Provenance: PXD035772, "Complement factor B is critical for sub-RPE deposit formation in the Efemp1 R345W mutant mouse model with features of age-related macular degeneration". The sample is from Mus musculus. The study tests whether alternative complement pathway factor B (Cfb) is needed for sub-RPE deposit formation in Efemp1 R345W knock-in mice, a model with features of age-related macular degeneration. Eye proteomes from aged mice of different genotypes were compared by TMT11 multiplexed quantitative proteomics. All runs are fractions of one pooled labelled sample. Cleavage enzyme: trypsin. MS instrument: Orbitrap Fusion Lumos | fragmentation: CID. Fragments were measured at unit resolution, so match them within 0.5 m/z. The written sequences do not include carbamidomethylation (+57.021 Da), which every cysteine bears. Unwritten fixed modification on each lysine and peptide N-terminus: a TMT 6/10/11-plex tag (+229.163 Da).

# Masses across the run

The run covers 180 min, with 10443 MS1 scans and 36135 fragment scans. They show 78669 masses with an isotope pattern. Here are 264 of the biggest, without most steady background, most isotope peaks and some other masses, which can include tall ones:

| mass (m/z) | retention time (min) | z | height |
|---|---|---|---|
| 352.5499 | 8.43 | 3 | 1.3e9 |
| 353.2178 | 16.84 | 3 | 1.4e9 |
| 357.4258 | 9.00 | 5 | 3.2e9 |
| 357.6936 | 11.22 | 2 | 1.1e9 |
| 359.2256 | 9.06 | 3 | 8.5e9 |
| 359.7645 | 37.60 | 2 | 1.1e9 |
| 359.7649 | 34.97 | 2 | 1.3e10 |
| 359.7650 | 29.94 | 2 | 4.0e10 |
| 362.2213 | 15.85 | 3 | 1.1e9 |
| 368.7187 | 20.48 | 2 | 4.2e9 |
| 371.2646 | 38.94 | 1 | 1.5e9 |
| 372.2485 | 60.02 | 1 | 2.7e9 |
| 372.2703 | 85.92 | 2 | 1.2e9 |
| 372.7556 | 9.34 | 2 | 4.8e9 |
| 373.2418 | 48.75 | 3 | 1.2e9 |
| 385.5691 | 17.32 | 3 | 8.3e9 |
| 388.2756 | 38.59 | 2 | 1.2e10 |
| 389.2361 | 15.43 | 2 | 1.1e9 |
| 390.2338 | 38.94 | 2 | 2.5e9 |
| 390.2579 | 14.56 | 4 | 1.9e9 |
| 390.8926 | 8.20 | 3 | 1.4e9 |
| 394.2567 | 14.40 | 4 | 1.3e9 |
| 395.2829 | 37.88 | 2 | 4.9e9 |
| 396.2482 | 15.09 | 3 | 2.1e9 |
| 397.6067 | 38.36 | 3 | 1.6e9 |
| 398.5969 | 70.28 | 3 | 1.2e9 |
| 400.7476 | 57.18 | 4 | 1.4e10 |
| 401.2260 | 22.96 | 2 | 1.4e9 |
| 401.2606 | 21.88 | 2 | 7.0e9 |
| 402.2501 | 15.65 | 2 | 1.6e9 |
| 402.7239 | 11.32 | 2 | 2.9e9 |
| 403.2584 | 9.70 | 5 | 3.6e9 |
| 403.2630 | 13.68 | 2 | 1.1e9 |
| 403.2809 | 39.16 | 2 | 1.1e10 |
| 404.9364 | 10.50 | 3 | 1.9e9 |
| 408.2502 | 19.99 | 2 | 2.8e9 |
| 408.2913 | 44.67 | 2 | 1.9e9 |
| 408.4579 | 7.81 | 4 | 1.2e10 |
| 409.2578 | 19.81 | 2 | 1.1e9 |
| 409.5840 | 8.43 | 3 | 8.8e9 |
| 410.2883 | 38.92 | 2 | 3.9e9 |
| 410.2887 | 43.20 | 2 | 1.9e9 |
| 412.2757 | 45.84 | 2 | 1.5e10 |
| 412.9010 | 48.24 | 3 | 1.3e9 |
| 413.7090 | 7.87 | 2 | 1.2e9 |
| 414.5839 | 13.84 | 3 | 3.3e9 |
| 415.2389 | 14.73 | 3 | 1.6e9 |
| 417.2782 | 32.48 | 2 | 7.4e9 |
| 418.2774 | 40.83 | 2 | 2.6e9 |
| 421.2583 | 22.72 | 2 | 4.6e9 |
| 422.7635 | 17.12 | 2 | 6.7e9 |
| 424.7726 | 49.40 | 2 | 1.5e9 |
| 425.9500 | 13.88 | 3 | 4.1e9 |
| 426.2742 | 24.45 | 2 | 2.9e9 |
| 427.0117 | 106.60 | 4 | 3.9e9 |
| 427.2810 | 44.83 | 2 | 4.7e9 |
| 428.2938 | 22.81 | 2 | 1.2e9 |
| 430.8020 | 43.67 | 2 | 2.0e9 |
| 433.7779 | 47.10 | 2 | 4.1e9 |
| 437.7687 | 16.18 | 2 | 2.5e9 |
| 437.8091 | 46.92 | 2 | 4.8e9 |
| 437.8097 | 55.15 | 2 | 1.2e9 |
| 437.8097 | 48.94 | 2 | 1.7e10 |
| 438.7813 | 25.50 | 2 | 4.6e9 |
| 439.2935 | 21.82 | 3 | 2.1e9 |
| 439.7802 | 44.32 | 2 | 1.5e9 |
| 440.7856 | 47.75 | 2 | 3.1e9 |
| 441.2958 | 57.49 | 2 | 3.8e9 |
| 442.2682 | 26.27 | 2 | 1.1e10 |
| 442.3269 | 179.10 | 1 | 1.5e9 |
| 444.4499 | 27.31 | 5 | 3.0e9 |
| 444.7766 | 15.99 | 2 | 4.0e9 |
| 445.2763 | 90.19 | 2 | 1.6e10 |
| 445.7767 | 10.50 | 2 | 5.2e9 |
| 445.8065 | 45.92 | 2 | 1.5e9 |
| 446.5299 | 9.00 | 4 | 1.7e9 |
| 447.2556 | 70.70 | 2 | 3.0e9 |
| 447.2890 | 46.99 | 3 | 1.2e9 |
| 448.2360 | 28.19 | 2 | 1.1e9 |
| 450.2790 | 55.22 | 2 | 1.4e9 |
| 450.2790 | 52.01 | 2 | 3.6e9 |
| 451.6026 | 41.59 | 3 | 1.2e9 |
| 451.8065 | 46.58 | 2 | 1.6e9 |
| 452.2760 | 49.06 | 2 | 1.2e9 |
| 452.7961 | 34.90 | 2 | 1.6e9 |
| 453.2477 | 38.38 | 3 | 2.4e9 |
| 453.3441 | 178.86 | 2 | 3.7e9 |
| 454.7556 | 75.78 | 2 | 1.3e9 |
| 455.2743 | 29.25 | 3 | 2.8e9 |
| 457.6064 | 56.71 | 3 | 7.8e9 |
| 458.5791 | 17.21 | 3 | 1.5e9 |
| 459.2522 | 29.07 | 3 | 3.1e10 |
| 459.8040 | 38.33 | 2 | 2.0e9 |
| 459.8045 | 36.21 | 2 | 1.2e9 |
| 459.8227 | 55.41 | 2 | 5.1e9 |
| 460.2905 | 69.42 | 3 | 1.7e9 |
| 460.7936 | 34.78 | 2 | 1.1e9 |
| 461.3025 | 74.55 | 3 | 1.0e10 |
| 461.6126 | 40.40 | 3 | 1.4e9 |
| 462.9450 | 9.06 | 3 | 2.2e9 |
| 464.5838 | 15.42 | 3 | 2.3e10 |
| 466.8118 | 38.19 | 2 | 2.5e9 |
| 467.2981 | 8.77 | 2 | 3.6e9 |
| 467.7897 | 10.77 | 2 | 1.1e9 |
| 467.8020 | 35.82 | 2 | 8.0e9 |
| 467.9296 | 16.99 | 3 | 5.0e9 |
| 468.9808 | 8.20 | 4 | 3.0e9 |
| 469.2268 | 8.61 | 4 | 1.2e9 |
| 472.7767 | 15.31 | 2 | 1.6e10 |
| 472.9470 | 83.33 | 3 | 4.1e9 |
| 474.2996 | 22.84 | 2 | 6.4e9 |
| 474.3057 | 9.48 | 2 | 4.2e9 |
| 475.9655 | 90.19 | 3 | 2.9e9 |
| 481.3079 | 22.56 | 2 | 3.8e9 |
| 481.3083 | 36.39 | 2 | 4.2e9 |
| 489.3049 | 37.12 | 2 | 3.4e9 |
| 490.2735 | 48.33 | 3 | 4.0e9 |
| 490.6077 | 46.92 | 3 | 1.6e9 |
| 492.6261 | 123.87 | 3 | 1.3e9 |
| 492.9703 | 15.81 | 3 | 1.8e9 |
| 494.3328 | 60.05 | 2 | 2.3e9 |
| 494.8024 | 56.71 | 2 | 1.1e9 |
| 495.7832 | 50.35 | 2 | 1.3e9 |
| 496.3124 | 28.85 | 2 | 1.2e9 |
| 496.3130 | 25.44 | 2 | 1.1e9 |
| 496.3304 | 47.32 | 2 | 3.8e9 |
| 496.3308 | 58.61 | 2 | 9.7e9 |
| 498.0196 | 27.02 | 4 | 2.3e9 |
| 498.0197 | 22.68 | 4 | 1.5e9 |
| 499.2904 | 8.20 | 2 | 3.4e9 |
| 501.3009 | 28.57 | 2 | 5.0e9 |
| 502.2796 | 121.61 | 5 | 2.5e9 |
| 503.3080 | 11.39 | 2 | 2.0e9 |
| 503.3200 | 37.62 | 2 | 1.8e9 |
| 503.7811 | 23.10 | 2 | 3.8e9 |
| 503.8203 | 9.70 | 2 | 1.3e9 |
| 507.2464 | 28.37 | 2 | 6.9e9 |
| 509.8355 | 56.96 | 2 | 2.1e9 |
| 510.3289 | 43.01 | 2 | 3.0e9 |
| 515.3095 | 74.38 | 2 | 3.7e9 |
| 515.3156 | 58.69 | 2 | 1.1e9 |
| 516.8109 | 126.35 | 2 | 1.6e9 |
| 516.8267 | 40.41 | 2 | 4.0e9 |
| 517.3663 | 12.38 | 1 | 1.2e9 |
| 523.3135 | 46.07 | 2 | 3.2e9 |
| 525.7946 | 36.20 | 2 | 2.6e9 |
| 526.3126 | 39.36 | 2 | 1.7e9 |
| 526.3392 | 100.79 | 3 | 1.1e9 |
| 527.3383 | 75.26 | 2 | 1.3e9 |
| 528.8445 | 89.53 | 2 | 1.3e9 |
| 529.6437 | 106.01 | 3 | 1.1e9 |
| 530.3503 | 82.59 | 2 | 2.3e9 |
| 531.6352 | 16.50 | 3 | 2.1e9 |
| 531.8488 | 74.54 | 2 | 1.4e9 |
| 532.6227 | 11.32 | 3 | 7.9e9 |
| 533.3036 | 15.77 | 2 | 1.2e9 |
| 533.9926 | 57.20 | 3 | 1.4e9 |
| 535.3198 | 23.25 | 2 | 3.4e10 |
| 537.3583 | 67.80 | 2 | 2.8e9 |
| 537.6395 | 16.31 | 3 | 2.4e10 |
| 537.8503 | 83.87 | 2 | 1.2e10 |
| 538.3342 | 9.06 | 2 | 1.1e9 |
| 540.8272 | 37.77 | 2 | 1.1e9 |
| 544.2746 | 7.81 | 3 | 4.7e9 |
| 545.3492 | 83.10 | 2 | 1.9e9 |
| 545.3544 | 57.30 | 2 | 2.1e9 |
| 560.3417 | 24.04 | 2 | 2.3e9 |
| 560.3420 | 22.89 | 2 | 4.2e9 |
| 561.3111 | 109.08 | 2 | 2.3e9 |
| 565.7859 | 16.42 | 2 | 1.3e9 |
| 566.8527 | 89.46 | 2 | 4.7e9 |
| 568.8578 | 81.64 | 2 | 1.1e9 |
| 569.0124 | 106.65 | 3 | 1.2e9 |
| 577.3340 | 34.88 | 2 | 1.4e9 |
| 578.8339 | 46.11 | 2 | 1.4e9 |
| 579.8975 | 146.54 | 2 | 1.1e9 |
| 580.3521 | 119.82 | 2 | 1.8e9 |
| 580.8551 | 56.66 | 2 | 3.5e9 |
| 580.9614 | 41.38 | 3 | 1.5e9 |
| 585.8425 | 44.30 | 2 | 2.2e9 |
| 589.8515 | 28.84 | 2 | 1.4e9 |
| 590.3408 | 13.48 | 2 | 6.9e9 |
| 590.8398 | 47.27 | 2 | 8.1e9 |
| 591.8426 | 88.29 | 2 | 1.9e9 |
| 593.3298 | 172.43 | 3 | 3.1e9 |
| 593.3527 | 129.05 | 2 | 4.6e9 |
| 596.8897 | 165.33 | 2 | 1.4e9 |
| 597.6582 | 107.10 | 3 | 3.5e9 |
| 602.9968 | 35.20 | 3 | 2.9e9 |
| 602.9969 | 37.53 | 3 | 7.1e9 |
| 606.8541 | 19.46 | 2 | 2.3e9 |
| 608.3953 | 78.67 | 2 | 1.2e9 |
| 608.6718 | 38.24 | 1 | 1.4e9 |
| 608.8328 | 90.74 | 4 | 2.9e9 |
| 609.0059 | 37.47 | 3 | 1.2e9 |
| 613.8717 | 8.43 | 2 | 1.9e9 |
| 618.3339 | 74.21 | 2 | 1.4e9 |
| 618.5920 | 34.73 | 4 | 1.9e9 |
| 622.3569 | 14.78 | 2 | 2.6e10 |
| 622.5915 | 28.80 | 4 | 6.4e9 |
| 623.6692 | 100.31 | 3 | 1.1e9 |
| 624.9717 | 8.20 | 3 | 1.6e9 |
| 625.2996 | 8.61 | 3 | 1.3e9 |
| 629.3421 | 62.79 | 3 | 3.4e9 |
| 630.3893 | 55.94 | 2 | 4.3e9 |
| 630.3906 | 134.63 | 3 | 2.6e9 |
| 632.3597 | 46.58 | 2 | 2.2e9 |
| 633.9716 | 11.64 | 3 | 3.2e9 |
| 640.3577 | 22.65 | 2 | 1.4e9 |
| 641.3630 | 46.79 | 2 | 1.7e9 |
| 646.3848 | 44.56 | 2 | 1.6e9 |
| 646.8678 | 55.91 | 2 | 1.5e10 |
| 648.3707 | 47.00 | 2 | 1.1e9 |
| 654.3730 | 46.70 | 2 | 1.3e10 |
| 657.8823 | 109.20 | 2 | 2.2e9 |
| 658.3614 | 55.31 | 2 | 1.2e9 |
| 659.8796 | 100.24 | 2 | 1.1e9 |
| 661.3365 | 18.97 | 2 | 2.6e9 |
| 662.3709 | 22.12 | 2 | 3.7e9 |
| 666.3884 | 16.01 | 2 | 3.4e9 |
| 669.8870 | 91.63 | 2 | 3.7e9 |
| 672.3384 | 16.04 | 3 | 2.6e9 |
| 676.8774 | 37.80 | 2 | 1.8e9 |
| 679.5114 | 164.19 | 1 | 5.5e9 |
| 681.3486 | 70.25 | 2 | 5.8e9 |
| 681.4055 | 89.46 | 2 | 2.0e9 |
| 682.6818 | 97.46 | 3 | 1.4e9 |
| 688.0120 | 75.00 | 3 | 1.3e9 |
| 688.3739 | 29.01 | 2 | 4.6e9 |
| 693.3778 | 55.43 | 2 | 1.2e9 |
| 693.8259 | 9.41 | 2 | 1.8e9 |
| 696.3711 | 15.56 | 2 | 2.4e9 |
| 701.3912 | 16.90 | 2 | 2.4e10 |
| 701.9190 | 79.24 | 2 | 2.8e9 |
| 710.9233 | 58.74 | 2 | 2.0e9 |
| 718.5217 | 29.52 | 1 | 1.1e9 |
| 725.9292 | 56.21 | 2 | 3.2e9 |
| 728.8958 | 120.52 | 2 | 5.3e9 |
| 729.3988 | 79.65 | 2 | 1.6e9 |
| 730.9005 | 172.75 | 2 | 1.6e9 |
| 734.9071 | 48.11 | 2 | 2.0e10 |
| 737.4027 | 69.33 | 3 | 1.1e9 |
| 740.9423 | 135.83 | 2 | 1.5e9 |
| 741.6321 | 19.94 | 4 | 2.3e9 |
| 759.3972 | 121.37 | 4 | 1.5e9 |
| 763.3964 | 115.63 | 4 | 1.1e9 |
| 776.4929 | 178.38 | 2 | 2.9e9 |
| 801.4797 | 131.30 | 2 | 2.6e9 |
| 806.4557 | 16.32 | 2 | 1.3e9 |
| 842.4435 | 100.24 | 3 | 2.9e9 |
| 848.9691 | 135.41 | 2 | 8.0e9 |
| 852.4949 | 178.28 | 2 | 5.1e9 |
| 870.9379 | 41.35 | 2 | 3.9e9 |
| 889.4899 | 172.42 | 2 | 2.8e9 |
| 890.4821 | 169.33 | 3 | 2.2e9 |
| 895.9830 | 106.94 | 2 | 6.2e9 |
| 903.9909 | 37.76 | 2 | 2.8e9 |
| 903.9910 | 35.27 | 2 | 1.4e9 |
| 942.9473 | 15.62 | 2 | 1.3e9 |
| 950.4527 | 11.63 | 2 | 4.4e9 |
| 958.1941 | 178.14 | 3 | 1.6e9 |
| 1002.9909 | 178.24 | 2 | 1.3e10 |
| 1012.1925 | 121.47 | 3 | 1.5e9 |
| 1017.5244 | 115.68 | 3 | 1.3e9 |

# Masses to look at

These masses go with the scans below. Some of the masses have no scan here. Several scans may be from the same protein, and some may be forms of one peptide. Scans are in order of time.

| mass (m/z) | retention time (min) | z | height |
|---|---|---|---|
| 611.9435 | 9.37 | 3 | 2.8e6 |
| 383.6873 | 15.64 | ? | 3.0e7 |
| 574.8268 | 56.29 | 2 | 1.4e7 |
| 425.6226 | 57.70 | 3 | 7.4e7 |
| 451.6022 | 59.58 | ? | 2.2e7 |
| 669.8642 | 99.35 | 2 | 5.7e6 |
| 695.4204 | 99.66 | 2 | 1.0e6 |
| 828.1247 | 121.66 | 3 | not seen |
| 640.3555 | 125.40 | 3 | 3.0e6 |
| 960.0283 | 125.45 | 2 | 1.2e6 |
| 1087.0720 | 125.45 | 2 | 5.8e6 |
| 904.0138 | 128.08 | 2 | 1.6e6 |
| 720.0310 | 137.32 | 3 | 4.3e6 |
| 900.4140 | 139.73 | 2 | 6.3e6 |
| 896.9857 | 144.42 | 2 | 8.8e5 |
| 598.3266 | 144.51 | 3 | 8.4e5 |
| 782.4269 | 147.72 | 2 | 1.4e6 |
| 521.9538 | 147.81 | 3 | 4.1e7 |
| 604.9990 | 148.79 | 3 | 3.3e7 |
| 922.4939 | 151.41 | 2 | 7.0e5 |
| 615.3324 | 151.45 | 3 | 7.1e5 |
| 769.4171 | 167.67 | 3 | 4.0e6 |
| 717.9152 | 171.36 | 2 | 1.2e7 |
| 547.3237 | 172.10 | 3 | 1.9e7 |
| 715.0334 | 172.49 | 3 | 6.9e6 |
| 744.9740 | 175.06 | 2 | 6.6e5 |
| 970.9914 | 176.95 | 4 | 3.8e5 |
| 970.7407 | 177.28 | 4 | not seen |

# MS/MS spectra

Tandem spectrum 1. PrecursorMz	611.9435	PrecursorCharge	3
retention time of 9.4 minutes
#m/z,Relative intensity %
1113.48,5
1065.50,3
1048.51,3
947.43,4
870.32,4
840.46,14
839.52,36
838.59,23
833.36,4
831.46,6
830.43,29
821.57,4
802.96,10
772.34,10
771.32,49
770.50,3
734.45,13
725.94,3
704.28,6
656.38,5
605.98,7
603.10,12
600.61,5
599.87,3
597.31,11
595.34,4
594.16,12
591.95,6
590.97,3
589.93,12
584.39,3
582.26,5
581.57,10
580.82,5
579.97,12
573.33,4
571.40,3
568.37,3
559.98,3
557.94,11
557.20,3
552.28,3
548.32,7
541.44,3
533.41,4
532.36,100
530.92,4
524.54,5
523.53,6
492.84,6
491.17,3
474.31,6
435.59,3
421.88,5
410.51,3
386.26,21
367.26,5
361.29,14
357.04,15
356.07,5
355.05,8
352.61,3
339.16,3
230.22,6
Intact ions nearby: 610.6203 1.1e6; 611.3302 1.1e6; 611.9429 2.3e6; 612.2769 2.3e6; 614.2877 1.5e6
Peptide candidates: {"HCEDVNECETRR": "very high"}
Source protein: Fibulin-2 (Fbln2, P37889)
Labelled peaks:
339.16 a1
361.29 y5(2+)
367.26 b1
386.26 b4(2+)
492.84 b6(2+)
532.36 y8(2+)
557.20 b7(2+)
589.93 y9(2+)
656.38 b3
704.28 y5-NH3
734.45 y11(2+)
771.32 b4
772.34 b4 13C
830.43 b11(2+)
870.32 b5
1113.48 b7

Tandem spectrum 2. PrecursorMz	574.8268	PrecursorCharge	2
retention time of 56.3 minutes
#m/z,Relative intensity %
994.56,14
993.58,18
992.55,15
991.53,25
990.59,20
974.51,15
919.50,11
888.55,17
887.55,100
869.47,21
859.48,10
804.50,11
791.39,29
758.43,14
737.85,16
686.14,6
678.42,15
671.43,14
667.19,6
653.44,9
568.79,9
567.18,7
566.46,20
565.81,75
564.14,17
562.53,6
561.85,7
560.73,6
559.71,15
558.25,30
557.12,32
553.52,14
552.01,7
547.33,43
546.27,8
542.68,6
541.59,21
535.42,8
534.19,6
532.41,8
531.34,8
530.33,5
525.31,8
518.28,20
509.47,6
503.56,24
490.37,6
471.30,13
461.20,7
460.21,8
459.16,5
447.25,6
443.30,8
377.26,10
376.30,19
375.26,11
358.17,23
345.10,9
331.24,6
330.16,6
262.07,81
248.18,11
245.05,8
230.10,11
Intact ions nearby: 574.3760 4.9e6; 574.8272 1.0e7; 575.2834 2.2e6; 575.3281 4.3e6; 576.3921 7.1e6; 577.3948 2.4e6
Peptide candidates: {"QLSLSESR": "very high"}
Source protein: Peptide-N(4)-(N-acetyl-beta-glucosaminyl)asparagine amidase (Ngly1, Q9JI78)
Labelled peaks:
245.05 y2-NH3
262.07 y2
330.16 a1
358.17 b1
443.30 a2
460.21 y4-H2O
471.30 b2
530.33 a3
565.81 parent-H2O(2+)
653.44 b4-H2O
671.43 b4
678.42 y6
758.43 b5
791.39 y7
859.48 a6
869.47 b6-H2O
887.55 b6
888.55 b6 13C
974.51 b7

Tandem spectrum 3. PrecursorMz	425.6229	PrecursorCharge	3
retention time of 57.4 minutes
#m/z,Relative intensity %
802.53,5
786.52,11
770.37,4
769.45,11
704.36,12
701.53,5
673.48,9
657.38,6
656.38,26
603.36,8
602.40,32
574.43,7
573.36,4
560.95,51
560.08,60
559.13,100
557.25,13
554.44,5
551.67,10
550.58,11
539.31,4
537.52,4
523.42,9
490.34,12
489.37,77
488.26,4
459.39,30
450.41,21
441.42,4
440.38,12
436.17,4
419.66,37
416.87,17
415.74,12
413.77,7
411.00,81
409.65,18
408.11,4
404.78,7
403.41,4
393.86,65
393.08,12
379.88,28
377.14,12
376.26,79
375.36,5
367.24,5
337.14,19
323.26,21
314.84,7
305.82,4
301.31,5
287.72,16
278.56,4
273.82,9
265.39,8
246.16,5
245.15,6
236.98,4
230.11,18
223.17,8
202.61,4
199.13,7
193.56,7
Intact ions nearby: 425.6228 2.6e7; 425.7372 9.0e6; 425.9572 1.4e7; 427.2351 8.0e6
Peptide candidates: {"RSTVLIK": "very high"}
Source protein: Alpha-2-macroglobulin-P (A2m, Q6GQT1)
Labelled peaks:
287.72 b3(2+)
337.14 b4(2+)
376.26 y1
377.14 y1 13C
393.86 b5(2+)
419.66 parent-H2O(3+)
450.41 b6(2+)
489.37 y2
490.34 y2 13C
557.25 b3-NH3
574.43 b3
602.40 y3
603.36 y3 13C
673.48 b4
701.53 y4
786.52 b5
802.53 y5

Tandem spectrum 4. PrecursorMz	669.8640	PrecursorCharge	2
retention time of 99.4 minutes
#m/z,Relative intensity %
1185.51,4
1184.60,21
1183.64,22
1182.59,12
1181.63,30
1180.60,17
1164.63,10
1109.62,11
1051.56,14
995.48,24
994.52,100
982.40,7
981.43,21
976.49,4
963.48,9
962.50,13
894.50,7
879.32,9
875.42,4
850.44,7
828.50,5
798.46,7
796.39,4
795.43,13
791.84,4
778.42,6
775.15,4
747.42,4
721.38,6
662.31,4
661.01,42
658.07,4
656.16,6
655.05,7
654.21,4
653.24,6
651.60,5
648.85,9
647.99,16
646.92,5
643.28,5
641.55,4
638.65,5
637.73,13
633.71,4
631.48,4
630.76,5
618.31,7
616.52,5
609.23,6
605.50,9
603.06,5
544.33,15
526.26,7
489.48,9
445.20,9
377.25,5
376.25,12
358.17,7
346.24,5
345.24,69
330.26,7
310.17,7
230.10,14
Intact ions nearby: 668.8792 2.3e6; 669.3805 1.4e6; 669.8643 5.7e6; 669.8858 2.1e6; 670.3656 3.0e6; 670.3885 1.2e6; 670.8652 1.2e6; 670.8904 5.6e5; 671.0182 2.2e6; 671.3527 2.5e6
Peptide candidates: {"QSVSFTDGLR": "very high"}
Source protein: FERM, ARHGEF and pleckstrin domain-containing protein 2 (Farp2, Q91VS8)
Labelled peaks:
330.26 a1
345.24 y3
358.17 b1
445.20 b2
526.26 b3-H2O
544.33 b3
631.48 b4
661.01 parent-H2O(2+)
795.43 y7
796.39 y7 13C
894.50 y8
976.49 b7-H2O
981.43 y9
982.40 y9 13C
994.52 b7
995.48 b7 13C
1051.56 b8
1164.63 b9

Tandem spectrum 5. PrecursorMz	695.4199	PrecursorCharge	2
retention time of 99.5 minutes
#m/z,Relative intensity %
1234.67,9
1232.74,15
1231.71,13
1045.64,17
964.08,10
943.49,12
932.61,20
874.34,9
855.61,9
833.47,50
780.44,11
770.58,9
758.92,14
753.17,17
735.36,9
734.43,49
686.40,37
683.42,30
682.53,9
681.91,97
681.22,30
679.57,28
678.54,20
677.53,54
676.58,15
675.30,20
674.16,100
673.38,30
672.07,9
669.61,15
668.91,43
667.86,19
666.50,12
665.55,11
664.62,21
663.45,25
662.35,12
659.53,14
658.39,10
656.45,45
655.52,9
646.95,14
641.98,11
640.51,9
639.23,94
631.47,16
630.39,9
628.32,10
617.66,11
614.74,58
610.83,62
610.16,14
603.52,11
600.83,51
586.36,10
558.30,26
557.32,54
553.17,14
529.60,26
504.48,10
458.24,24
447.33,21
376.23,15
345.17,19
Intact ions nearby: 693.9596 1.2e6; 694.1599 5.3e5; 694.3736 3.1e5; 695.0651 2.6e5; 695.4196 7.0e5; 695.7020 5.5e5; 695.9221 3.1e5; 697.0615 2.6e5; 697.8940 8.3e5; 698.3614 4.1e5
Peptide candidates: {"DLVVGTEAK": "very high"}
Source protein: Sterol regulatory element-binding protein 1 (Srebf1, Q9WTN3)
Labelled peaks:
345.17 b1
376.23 y1
447.33 y2
458.24 b2
557.32 b3
656.45 b4
677.53 y4
678.54 y4 13C
686.40 parent-H2O(2+)
734.43 y5
735.36 y5 13C
833.47 y6
932.61 y7
943.49 b7
1045.64 y8

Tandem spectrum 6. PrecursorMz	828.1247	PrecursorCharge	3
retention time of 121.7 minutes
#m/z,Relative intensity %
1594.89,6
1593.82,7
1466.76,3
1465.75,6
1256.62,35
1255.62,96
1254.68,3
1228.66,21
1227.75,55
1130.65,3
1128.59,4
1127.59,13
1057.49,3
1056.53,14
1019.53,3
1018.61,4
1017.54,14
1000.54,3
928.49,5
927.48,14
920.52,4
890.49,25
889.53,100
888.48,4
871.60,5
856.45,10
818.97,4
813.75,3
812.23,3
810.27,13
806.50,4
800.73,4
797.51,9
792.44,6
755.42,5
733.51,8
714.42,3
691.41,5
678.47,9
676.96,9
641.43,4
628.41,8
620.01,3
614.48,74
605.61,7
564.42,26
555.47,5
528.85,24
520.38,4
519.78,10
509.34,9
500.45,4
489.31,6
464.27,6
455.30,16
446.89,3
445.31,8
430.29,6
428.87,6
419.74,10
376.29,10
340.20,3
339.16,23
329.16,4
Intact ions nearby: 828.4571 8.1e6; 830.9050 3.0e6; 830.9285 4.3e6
Peptide candidates: {"VTPNNTAEAQPLQPTSDLK": "very high"}
Source protein: Torsin-1A-interacting protein 2 (Tor1aip2, Q8BYU6)
Labelled peaks:
329.16 b1
376.29 y1
430.29 b2
445.31 y6(2+)
489.31 y2
509.34 b3-H2O or y7(2+)
528.85 b8(2+)
555.47 b9-H2O(2+)
564.42 b9(2+)
614.48 y9(2+)
628.41 b10(2+)
641.43 b4
676.96 b11(2+)
678.47 y10(2+)
691.41 y4
733.51 b12(2+)
755.42 b5
792.44 y5
797.51 b13(2+)
856.45 b6
889.53 y6
890.49 y6 13C
927.48 b7
928.49 b7 13C
1000.54 y7-NH3
1017.54 y7
1018.61 y7 13C
1056.53 b8
1057.49 b8 13C
1127.59 b9
1128.59 b9 13C
1130.65 y8
1227.75 y9
1228.66 y9 13C
1255.62 b10
1256.62 b10 13C
1465.75 b12
1466.76 b12 13C
1593.82 b13
1594.89 b13 13C

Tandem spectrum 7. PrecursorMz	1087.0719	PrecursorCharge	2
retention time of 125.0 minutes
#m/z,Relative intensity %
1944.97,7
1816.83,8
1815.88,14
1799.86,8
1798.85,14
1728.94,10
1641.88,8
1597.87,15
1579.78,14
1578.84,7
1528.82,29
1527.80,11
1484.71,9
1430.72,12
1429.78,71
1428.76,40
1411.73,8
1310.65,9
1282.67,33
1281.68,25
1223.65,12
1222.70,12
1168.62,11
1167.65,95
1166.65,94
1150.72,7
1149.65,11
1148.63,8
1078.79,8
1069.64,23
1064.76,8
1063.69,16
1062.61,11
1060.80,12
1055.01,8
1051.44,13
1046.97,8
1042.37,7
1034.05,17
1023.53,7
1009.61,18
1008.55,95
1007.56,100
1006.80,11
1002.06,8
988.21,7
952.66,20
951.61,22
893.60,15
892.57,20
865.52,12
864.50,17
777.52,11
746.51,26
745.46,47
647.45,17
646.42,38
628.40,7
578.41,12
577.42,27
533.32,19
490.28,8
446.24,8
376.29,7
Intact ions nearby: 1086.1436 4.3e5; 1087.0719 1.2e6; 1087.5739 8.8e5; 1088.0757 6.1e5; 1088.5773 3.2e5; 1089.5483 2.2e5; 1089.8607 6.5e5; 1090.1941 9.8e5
Peptide candidates: {"ESSLVFDSQSSSISNK": "very high"}
Source protein: Aminopeptidase N (Anpep, P97449)
Labelled peaks:
376.29 y1
446.24 b2
490.28 y2
533.32 b3
577.42 y3
578.41 y3 13C
628.40 b4-H2O
646.42 b4
647.45 b4 13C
745.46 b5
746.51 b5 13C
777.52 y5
864.50 y6 or a6
892.57 b6
951.61 y7
1007.56 b7
1062.61 y8-NH3
1148.63 y9-H2O
1149.65 y9-NH3
1150.72 y9-NH3 13C
1166.65 y9
1222.70 b9
1223.65 b9 13C
1281.68 y10
1411.73 y11-NH3
1428.76 y11
1527.80 y12
1578.84 b13-H2O
1579.78 b13-NH3

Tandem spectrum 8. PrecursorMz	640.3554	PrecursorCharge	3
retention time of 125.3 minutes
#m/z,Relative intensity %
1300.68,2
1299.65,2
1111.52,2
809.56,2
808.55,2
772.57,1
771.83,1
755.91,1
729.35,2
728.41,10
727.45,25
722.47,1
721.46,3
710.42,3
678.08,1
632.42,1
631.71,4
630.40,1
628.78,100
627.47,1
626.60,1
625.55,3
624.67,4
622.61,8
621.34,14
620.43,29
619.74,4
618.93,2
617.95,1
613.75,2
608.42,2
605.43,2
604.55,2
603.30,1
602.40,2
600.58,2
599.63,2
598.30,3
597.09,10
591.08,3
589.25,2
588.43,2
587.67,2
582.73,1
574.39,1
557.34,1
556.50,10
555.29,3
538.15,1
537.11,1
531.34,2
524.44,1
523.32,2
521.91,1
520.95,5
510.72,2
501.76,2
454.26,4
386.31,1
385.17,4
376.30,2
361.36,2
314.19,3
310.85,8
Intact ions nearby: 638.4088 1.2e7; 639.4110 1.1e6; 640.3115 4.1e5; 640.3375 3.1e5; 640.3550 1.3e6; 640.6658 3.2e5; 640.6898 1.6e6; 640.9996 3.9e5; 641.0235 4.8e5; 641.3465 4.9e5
Peptide candidates: {"TEAPVPTDASTPFK": "very high"}
Source protein: Nesprin-2 (Syne2, Q6ZWQ0)
Labelled peaks:
310.85 y3(2+)
376.30 y1
454.26 b7-H2O(2+)
520.95 b8(2+)
523.32 y2
531.34 b3
556.50 b9(2+)
597.09 y9(2+)
620.43 y3
621.34 y3 13C
721.46 y4
722.47 y4 13C
727.45 b5
728.41 b5 13C
1299.65 b11
1300.68 b11 13C

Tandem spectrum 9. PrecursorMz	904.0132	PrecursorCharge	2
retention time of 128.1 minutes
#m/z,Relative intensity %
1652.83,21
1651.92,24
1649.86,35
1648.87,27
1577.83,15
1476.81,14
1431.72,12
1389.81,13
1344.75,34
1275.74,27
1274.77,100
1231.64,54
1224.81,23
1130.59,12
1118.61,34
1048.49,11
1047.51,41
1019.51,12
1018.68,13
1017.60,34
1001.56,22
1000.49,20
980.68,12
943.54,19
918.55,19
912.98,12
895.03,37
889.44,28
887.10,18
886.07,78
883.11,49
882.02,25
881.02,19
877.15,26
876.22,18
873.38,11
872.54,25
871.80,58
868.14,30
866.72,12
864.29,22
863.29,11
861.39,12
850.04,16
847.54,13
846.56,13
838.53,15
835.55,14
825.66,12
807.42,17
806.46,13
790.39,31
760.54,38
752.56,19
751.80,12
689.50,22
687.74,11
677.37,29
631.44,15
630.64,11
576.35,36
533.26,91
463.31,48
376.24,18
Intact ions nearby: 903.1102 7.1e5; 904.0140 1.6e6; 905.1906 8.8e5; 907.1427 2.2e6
Peptide candidates: {"TSDGSIQEAIISK": "very high"}
Source protein: AT-rich interactive domain-containing protein 4A (Arid4a, F8VPQ2)
Labelled peaks:
376.24 y1
463.31 y2
533.26 b3
576.35 y3
677.37 b5
689.50 y4
760.54 y5
790.39 b6
872.54 y6-NH3
873.38 y6-NH3 13C
889.44 y6
895.03 parent-H2O(2+)
918.55 b7
1017.60 y7
1018.68 y7 13C
1047.51 b8
1048.49 b8 13C
1118.61 b9
1130.59 y8
1231.64 b10
1274.77 y10
1275.74 y10 13C
1344.75 b11
1389.81 y11
1431.72 b12
1476.81 y12

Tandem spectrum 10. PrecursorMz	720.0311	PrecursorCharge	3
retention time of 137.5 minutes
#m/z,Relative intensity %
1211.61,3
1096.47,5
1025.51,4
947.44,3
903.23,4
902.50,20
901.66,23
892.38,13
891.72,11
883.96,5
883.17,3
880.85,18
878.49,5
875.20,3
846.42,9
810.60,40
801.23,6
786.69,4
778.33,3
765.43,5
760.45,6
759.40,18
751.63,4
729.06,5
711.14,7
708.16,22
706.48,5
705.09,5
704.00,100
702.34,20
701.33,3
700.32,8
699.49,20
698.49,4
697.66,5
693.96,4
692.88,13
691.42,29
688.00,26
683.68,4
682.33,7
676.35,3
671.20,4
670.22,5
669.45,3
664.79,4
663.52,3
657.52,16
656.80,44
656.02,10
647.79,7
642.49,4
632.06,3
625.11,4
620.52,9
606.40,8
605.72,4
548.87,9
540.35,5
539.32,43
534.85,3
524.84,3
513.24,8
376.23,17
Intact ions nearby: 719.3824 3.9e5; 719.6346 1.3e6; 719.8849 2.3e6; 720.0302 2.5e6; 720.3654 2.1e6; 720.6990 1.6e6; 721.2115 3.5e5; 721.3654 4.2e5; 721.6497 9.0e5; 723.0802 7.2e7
Peptide candidates: {"TLSSM(ox)IM(ox)ADTSGYYK": "very high"}
Source protein: Annexin A8 (Anxa8, O35640)
Labelled peaks:
376.23 y1
513.24 b7(2+) or b3-H2O
539.32 y2
540.35 y2 13C
548.87 b8(2+)
606.40 b9(2+)
647.79 b10-H2O(2+)
656.80 b10(2+)
691.42 b11-H2O(2+)
702.34 y3
759.40 y4
760.45 y4 13C
765.43 b5
810.60 b13(2+)
846.42 y5
878.49 b6
892.38 b14(2+)
947.44 y6
1025.51 b7
1096.47 b8
1211.61 b9

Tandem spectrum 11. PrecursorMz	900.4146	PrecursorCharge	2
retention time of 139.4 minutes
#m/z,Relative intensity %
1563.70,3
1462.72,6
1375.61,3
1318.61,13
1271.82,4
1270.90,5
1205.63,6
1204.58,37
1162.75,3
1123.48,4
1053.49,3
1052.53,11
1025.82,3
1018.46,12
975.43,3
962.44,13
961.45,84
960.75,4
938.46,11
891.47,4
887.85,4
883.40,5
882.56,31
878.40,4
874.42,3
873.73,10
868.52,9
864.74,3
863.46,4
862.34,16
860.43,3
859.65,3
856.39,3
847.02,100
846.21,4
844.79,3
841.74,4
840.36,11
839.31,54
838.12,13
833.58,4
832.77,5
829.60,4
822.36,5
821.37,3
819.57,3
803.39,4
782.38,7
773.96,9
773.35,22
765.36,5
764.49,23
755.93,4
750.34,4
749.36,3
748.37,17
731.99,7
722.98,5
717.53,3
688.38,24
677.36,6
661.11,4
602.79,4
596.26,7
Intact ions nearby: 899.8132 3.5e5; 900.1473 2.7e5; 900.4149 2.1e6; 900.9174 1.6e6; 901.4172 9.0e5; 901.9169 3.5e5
Peptide candidates: {"DM(ox)NAANVGWNGSTFA": "very high"}
Source protein: Macrophage migration inhibitory factor (Mif, P34884)
Labelled peaks:
596.26 y6
677.36 b4
748.37 b5
749.36 b5 13C
782.38 y7
821.37 y8-H2O
822.36 y8-NH3
839.31 y8
840.36 y8 13C
862.34 b6
863.46 b6 13C
891.47 parent-H2O(2+)
938.46 y9
961.45 b7
962.44 b7 13C
1018.46 b8
1052.53 y10
1053.49 y10 13C
1123.48 y11
1204.58 b9
1205.63 b9 13C
1318.61 b10
1375.61 b11
1462.72 b12
1563.70 b13

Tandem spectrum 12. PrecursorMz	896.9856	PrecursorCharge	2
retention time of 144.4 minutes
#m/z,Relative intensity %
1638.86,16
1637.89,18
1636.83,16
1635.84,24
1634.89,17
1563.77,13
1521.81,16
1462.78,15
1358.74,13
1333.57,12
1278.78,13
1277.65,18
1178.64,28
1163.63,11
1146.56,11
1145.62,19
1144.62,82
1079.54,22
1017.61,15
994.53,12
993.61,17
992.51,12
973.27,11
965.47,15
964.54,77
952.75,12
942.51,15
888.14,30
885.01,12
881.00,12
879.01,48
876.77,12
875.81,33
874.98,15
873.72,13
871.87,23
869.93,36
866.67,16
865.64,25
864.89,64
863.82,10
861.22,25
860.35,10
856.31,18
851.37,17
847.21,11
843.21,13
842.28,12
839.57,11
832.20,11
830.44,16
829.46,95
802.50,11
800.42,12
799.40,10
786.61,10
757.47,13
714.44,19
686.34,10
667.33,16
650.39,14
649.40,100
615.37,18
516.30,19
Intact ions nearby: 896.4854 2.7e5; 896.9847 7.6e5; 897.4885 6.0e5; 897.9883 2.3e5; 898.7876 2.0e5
Peptide candidates: {"TGQVVDISDTIYPR": "very high"}
Source protein: E3 ubiquitin-protein ligase XIAP (Xiap, Q60989)
Labelled peaks:
516.30 b3
615.37 b4
649.40 y5
650.39 y5 13C
714.44 b5
829.46 b6
830.44 b6 13C
851.37 y7
888.14 parent-H2O(2+)
942.51 b7
964.54 y8
965.47 y8 13C
1079.54 y9
1144.62 b9
1145.62 b9 13C
1178.64 y10
1277.65 y11
1278.78 y11 13C
1358.74 b11
1462.78 y13
1521.81 b12

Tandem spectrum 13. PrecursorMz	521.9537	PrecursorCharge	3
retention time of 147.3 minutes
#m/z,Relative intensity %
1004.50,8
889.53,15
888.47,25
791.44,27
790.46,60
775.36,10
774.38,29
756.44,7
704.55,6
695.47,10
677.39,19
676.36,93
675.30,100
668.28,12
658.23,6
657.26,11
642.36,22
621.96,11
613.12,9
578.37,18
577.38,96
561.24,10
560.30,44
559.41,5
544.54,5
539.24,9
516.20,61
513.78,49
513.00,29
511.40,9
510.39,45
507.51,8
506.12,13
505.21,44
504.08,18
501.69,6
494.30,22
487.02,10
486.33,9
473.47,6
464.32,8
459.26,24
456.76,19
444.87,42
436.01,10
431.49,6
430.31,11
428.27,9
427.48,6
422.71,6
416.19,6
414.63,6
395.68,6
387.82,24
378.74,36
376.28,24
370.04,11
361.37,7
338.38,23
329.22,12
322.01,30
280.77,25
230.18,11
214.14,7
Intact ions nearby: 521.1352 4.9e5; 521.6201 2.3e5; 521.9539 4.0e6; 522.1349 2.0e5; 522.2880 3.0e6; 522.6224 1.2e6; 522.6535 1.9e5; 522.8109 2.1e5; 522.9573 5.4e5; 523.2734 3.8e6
Peptide candidates: {"LSFVNVDTHFR": "very high"}
Source protein: Alpha-2-macroglobulin-P (A2m, Q6GQT1)
Labelled peaks:
230.18 y3(2+)
280.77 y4(2+)
322.01 y2
338.38 y5(2+)
387.82 y6(2+)
395.68 b5(2+)
430.31 b2
444.87 y7(2+)
459.26 y3
516.20 parent-H2O(3+)
544.54 b8-H2O(2+)
560.30 y4
561.24 y4 13C
577.38 b3
578.37 b3 13C
621.96 b9(2+)
675.30 y5
695.47 b10(2+)
756.44 y6-H2O
774.38 y6
775.36 y6 13C
790.46 b5
791.44 b5 13C
888.47 y7
1004.50 b7

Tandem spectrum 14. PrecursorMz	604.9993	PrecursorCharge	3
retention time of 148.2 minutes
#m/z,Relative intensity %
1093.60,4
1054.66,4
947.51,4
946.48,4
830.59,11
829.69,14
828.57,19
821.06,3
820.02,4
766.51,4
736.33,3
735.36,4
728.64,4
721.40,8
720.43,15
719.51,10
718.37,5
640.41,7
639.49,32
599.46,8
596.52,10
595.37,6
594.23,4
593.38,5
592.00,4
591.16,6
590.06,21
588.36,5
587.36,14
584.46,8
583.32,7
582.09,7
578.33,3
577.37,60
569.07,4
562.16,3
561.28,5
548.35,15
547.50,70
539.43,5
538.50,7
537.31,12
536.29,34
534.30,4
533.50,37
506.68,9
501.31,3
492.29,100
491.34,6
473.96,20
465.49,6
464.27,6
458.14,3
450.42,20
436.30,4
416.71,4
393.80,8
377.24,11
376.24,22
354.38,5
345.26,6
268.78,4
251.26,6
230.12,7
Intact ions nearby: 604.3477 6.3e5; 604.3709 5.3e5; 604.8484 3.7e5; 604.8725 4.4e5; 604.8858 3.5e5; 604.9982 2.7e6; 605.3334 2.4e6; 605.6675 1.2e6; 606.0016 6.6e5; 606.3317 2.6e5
Peptide candidates: {"RDSFPNFLACK": "very high"}
Source protein: NADH dehydrogenase [ubiquinone] 1 beta subcomplex subunit 7 (Ndufb7, Q9CR61)
Labelled peaks:
376.24 y1
416.71 b5(2+)
473.96 b6(2+)
491.34 y6(2+)
501.31 b2
536.29 y2
537.31 y2 13C
547.50 b7(2+)
639.49 b9(2+)
718.37 b4-NH3
719.51 b10(2+)
720.43 y4
721.40 y4 13C
735.36 b4
946.48 b6
1093.60 b7

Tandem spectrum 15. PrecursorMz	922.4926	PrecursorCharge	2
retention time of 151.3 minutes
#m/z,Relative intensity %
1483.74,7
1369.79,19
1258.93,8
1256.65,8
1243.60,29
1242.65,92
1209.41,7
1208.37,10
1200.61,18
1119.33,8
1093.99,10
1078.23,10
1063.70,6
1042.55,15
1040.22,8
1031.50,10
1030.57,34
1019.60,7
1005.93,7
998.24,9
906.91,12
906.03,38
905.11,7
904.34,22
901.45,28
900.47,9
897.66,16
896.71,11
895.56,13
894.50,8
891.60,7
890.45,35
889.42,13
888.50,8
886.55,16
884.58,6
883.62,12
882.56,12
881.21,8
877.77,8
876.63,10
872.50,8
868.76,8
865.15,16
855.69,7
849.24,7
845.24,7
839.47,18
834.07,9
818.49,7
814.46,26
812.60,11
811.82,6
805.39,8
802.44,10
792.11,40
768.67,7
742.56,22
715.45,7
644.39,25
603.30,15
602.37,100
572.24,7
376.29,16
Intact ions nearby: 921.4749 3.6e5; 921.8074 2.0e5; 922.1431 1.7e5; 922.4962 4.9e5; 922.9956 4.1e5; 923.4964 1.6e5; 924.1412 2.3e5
Peptide candidates: {"LWDASVEPDPEK": "very high"}
Source protein: NADH dehydrogenase [ubiquinone] 1 beta subcomplex subunit 7 (Ndufb7, Q9CR61)
Labelled peaks:
376.29 y1
602.37 y3
603.30 y3 13C
644.39 b3
715.45 b4
742.56 y11-H2O(2+)
802.44 b5
814.46 y5
901.45 b6
1030.57 b7
1031.50 b7 13C
1042.55 y7
1200.61 y9
1242.65 b9
1243.60 b9 13C
1483.74 y11-H2O

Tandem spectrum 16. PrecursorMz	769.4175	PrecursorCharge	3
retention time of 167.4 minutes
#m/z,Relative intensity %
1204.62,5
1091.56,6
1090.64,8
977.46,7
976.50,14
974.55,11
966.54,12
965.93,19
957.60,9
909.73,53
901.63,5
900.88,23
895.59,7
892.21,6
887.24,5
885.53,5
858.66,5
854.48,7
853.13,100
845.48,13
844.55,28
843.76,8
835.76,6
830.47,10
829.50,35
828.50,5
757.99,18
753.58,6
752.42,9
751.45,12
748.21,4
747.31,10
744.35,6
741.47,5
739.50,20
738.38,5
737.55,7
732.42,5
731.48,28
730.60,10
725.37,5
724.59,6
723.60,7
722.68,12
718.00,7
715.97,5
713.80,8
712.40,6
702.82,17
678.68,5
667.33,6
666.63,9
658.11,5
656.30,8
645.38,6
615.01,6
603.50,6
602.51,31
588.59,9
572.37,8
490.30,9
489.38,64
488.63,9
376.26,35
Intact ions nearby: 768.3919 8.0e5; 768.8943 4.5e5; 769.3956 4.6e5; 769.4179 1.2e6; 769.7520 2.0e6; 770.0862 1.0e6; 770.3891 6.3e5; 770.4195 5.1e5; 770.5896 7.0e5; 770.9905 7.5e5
Peptide candidates: {"DLNTGVFNNQENEILK": "very high"}
Source protein: Potassium/sodium hyperpolarization-activated cyclic nucleotide-gated channel 1 (Hcn1, O88704)
Labelled peaks:
376.26 y1
489.38 y2
490.30 y2 13C
572.37 b3
602.51 y3
603.50 y3 13C
645.38 a4
656.30 b4-NH3
712.40 b5-H2O
731.48 y4
732.42 y4 13C
739.50 y10(2+)
828.50 y5-NH3
829.50 b6
830.47 b6 13C
845.48 y5
853.13 b13(2+)
909.73 b14(2+)
965.93 b15(2+)
974.55 y6
976.50 b7
977.46 b7 13C
1090.64 b8
1091.56 b8 13C
1204.62 b9

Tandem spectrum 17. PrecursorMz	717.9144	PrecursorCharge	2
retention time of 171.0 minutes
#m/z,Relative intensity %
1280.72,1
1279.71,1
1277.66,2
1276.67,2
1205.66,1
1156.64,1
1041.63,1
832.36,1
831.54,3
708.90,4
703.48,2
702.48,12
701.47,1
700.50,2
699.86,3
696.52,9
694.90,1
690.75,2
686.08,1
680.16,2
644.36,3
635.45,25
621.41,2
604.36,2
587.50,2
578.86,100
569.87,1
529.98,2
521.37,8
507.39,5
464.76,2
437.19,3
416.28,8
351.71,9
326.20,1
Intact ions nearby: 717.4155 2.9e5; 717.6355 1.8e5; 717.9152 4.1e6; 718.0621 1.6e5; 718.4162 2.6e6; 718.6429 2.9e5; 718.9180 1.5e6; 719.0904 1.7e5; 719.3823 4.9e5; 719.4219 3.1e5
Peptide candidates: {"KDEPIDLF": "very high"}
Source protein: T-complex protein 1 subunit zeta (Cct6a, P80317)
Labelled peaks:
507.39 y4
521.37 b5(2+)
578.86 b6(2+)
587.50 b1
604.36 y5
635.45 b7(2+)
702.48 b2
703.48 b2 13C
708.90 parent-H2O(2+)
831.54 b3
832.36 b3 13C
1041.63 b5
1156.64 b6

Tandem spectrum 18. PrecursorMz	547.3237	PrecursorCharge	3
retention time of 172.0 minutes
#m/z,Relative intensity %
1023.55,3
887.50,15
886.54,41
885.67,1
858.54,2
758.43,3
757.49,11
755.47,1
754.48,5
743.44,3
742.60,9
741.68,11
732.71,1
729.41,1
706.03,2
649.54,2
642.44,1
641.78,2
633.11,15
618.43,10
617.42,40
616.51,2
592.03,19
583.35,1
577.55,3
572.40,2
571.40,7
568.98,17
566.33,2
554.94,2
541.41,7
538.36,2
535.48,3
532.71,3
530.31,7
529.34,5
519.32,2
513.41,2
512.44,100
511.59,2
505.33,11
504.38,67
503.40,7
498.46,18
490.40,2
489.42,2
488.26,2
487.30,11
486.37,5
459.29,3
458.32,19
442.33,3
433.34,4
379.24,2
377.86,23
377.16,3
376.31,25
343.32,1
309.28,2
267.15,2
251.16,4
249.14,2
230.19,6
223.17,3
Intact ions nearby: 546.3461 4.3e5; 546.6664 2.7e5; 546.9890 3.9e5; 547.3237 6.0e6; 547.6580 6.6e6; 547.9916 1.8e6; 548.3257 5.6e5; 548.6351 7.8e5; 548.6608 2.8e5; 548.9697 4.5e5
Peptide candidates: {"LDLWEHLQK": "very high"}
Source protein: Aminopeptidase N (Anpep, P97449)
Labelled peaks:
343.32 b1
376.31 y1
377.16 y1 13C
377.86 y4(2+)
442.33 y5(2+)
458.32 b2
459.29 b2 13C
486.37 y2-H2O
487.30 y2-NH3
488.26 y2-NH3 13C
504.38 y2
505.33 y2 13C
512.44 b6(2+)
535.48 y6(2+)
568.98 b7(2+)
571.40 b3
572.40 b3 13C
592.03 y7(2+)
617.42 y3
618.43 y3 13C
633.11 b8(2+)
649.54 y8(2+)
754.48 y4
755.47 y4 13C
757.49 b4
758.43 b4 13C
886.54 b5
887.50 b5 13C
1023.55 b6

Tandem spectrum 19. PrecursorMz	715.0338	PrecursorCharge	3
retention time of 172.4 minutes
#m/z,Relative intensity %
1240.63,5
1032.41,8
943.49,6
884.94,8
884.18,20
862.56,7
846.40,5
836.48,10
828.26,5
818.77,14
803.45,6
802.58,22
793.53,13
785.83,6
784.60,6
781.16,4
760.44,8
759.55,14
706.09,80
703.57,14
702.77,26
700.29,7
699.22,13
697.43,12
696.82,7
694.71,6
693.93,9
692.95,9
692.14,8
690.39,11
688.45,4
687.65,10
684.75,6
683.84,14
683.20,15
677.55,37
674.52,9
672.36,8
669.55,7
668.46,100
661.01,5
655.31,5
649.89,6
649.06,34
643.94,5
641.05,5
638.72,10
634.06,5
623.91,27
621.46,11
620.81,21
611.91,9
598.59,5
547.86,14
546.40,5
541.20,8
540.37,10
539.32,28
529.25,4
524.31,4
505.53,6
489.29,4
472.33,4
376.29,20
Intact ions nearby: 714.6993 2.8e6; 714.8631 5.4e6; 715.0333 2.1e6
Peptide candidates: {"TLSSMIM(ox)ADTSGYYK selected as M+1": "high"}
Source protein: Annexin A8 (Anxa8, O35640)
Labelled peaks:
376.29 y1
505.53 b7(2+)
539.32 y2
540.37 y2 13C
598.59 b9(2+)
641.05 y9(2+)
649.06 b10(2+)
697.43 y10(2+)
759.55 y4
760.44 y4 13C
793.53 b13-H2O(2+)
802.58 b13(2+)
846.40 y5
862.56 b6
884.18 b14(2+)

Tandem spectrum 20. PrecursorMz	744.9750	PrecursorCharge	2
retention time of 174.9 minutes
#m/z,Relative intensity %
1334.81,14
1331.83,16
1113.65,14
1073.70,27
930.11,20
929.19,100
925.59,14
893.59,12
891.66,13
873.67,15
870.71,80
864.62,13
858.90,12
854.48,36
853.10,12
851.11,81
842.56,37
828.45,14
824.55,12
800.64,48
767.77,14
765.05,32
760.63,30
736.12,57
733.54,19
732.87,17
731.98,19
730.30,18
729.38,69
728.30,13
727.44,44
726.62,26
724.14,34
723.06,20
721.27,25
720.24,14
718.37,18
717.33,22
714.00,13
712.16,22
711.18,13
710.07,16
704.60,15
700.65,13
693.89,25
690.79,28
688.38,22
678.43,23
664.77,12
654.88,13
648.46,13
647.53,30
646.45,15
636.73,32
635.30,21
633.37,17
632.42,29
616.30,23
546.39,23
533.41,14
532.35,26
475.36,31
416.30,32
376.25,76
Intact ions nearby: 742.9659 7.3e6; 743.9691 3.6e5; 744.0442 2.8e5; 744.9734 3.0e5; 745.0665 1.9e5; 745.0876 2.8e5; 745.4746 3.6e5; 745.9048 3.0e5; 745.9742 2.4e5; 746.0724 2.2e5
Peptide candidates: {"ADSLLLTAVK": "very high"}
Source protein: Sterol regulatory element-binding protein 1 (Srebf1, Q9WTN3)
Labelled peaks:
376.25 y1
416.30 b2
475.36 y2 or a3
546.39 y3
616.30 b4
647.53 y4
648.46 y4 13C
729.38 b5
730.30 b5 13C
736.12 parent-H2O(2+)
760.63 y5
824.55 b6-H2O
842.56 b6
873.67 y6
925.59 b7-H2O
1073.70 y8
1113.65 b9

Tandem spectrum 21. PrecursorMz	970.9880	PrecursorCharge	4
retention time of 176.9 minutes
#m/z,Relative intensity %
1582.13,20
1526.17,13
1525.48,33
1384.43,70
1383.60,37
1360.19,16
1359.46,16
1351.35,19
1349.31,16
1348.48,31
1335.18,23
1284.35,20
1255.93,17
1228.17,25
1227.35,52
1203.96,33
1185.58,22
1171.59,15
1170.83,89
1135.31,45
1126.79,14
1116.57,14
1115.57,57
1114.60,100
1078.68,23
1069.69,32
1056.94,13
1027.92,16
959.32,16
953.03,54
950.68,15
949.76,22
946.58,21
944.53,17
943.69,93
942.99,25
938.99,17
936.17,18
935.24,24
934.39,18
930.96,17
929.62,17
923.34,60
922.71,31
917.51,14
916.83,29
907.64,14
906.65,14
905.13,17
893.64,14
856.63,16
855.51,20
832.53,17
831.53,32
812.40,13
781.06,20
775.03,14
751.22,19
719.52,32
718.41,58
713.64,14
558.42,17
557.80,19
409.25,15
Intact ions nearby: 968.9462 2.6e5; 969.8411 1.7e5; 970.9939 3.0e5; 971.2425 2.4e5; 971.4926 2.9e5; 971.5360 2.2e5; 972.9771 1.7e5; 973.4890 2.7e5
Peptide candidates: {"DVNPSILFSSQQEHQDTLALGGQ(deam)APADLPPDHPR": "moderate", "DVNPSILFSSQQEHQ(deam)DTLALGGQAPADLPPDHPR": "very low", "DVNPSILFSSQ(deam)QEHQDTLALGGQAPADLPPDHPR": "very low", "DVNPSILFSSQQ(deam)EHQDTLALGGQAPADLPPDHPR": "very low"}
Too few site-determining ions to place the modification firmly.
Source protein: Auxilin (Dnajc6, Q80TZ3)
Labelled peaks for the leading candidate:
409.25 y3
557.80 y10(2+)
718.41 y6
719.52 y6 13C
831.53 y7
832.53 y7 13C
855.51 b6
905.13 y18-H2O(2+)
906.65 b14(2+)
946.58 y8
1069.69 b17-H2O(2+)
1078.68 b17(2+)
1114.60 y10
1135.31 b18(2+)
1170.83 b19(2+)
1185.58 y11
1203.96 b32(3+)
1227.35 b20(2+)
1255.93 b21(2+)
1284.35 b22(2+)
1348.48 b23(2+)
1383.60 y26(2+)
1384.43 b24(2+)
1525.48 b27(2+)

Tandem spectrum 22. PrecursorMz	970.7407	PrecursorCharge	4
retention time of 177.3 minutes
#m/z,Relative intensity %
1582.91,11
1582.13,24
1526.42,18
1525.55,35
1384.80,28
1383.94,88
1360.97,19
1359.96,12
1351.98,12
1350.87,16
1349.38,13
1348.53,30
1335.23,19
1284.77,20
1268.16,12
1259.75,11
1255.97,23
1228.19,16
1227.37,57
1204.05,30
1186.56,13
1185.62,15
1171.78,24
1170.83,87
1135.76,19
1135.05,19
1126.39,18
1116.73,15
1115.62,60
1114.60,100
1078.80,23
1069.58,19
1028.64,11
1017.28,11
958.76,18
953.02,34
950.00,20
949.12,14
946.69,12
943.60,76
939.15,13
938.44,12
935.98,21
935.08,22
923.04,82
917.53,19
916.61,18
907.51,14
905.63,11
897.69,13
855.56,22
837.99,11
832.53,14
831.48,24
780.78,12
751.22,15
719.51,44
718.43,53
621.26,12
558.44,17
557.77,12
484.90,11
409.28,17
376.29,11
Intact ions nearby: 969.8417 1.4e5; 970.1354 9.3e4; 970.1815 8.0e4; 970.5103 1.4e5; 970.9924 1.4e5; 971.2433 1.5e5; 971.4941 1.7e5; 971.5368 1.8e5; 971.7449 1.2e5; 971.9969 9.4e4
Peptide candidates: {"DVNPSILFSSQQEHQDTLALGGQAPADLPPDHPR": "very high"}
Source protein: Auxilin (Dnajc6, Q80TZ3)
Labelled peaks:
409.28 y3
557.77 y10(2+)
621.26 y5
718.43 y6
831.48 y7
832.53 y7 13C
855.56 b6
1069.58 b17-H2O(2+)
1078.80 b17(2+)
1114.60 y10
1135.05 b18(2+)
1170.83 b19(2+)
1185.62 y11
1186.56 y11 13C
1227.37 b20(2+)
1255.97 b21(2+)
1348.53 b23(2+)
1383.94 b24(2+)
1525.55 b27(2+)
1582.13 b28(2+)

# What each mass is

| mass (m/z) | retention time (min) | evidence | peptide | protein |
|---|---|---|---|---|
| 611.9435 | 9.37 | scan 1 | HCEDVNECETRR | Fbln2 |
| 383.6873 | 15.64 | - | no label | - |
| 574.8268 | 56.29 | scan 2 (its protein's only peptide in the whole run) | QLSLSESR | Ngly1 (rests on one peptide) |
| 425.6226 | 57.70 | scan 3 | RSTVLIK | A2m |
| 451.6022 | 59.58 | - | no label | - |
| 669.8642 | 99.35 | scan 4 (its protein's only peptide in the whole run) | QSVSFTDGLR | Farp2 (rests on one peptide) |
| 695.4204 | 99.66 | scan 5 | DLVVGTEAK | Srebf1 |
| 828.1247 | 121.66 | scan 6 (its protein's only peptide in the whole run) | VTPNNTAEAQPLQPTSDLK | Tor1aip2 (rests on one peptide) |
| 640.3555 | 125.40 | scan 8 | TEAPVPTDASTPFK | Syne2 |
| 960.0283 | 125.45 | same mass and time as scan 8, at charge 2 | TEAPVPTDASTPFK | Syne2 |
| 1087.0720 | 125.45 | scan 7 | ESSLVFDSQSSSISNK | Anpep |
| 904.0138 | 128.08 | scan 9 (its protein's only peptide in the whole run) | TSDGSIQEAIISK | Arid4a (rests on one peptide) |
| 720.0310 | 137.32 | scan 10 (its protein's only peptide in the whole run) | TLSSM(ox)IM(ox)ADTSGYYK | Anxa8 (rests on one peptide) |
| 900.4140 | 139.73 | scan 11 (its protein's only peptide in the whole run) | DM(ox)NAANVGWNGSTFA | Mif (rests on one peptide) |
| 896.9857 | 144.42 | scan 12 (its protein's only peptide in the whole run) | TGQVVDISDTIYPR | Xiap (rests on one peptide) |
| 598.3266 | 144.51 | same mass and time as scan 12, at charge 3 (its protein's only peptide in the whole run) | TGQVVDISDTIYPR | Xiap (rests on one peptide) |
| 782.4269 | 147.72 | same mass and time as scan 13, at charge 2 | LSFVNVDTHFR | A2m |
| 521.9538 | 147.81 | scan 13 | LSFVNVDTHFR | A2m |
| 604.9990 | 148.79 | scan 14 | RDSFPNFLACK | Ndufb7 |
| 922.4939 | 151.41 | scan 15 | LWDASVEPDPEK | Ndufb7 |
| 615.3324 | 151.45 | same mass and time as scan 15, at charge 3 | LWDASVEPDPEK | Ndufb7 |
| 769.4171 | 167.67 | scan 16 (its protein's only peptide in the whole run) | DLNTGVFNNQENEILK | Hcn1 (rests on one peptide) |
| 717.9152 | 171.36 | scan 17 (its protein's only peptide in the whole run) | KDEPIDLF | Cct6a (rests on one peptide) |
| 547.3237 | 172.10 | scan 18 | LDLWEHLQK | Anpep |
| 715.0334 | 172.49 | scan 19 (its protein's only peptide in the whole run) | TLSSMIM(ox)ADTSGYYK selected as M+1 | Anxa8 (rests on one peptide) |
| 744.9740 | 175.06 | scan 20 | ADSLLLTAVK | Srebf1 |
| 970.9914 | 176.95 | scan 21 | DVNPSILFSSQQEHQDTLALGGQ(deam)APADLPPDHPR (site uncertain) | Dnajc6 |
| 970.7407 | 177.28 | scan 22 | DVNPSILFSSQQEHQDTLALGGQAPADLPPDHPR | Dnajc6 |

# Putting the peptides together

- Scans 3 and 13: 2 peptides of Alpha-2-macroglobulin-P (A2m, Q6GQT1). These scans cover residues 123-129 and 356-366 of its 1474 residues.
- Scans 5 and 20: 2 peptides of Sterol regulatory element-binding protein 1 (Srebf1, Q9WTN3). These scans cover residues 240-249 and 342-350 of its 1134 residues.
- Scans 7 and 18: 2 peptides of Aminopeptidase N (Anpep, P97449). These scans cover residues 363-378 and 514-522 of its 966 residues.
- Scans 14 and 15: 2 peptides of NADH dehydrogenase [ubiquinone] 1 beta subcomplex subunit 7 (Ndufb7, Q9CR61). These scans cover residues 10-21 and 71-81 of its 137 residues.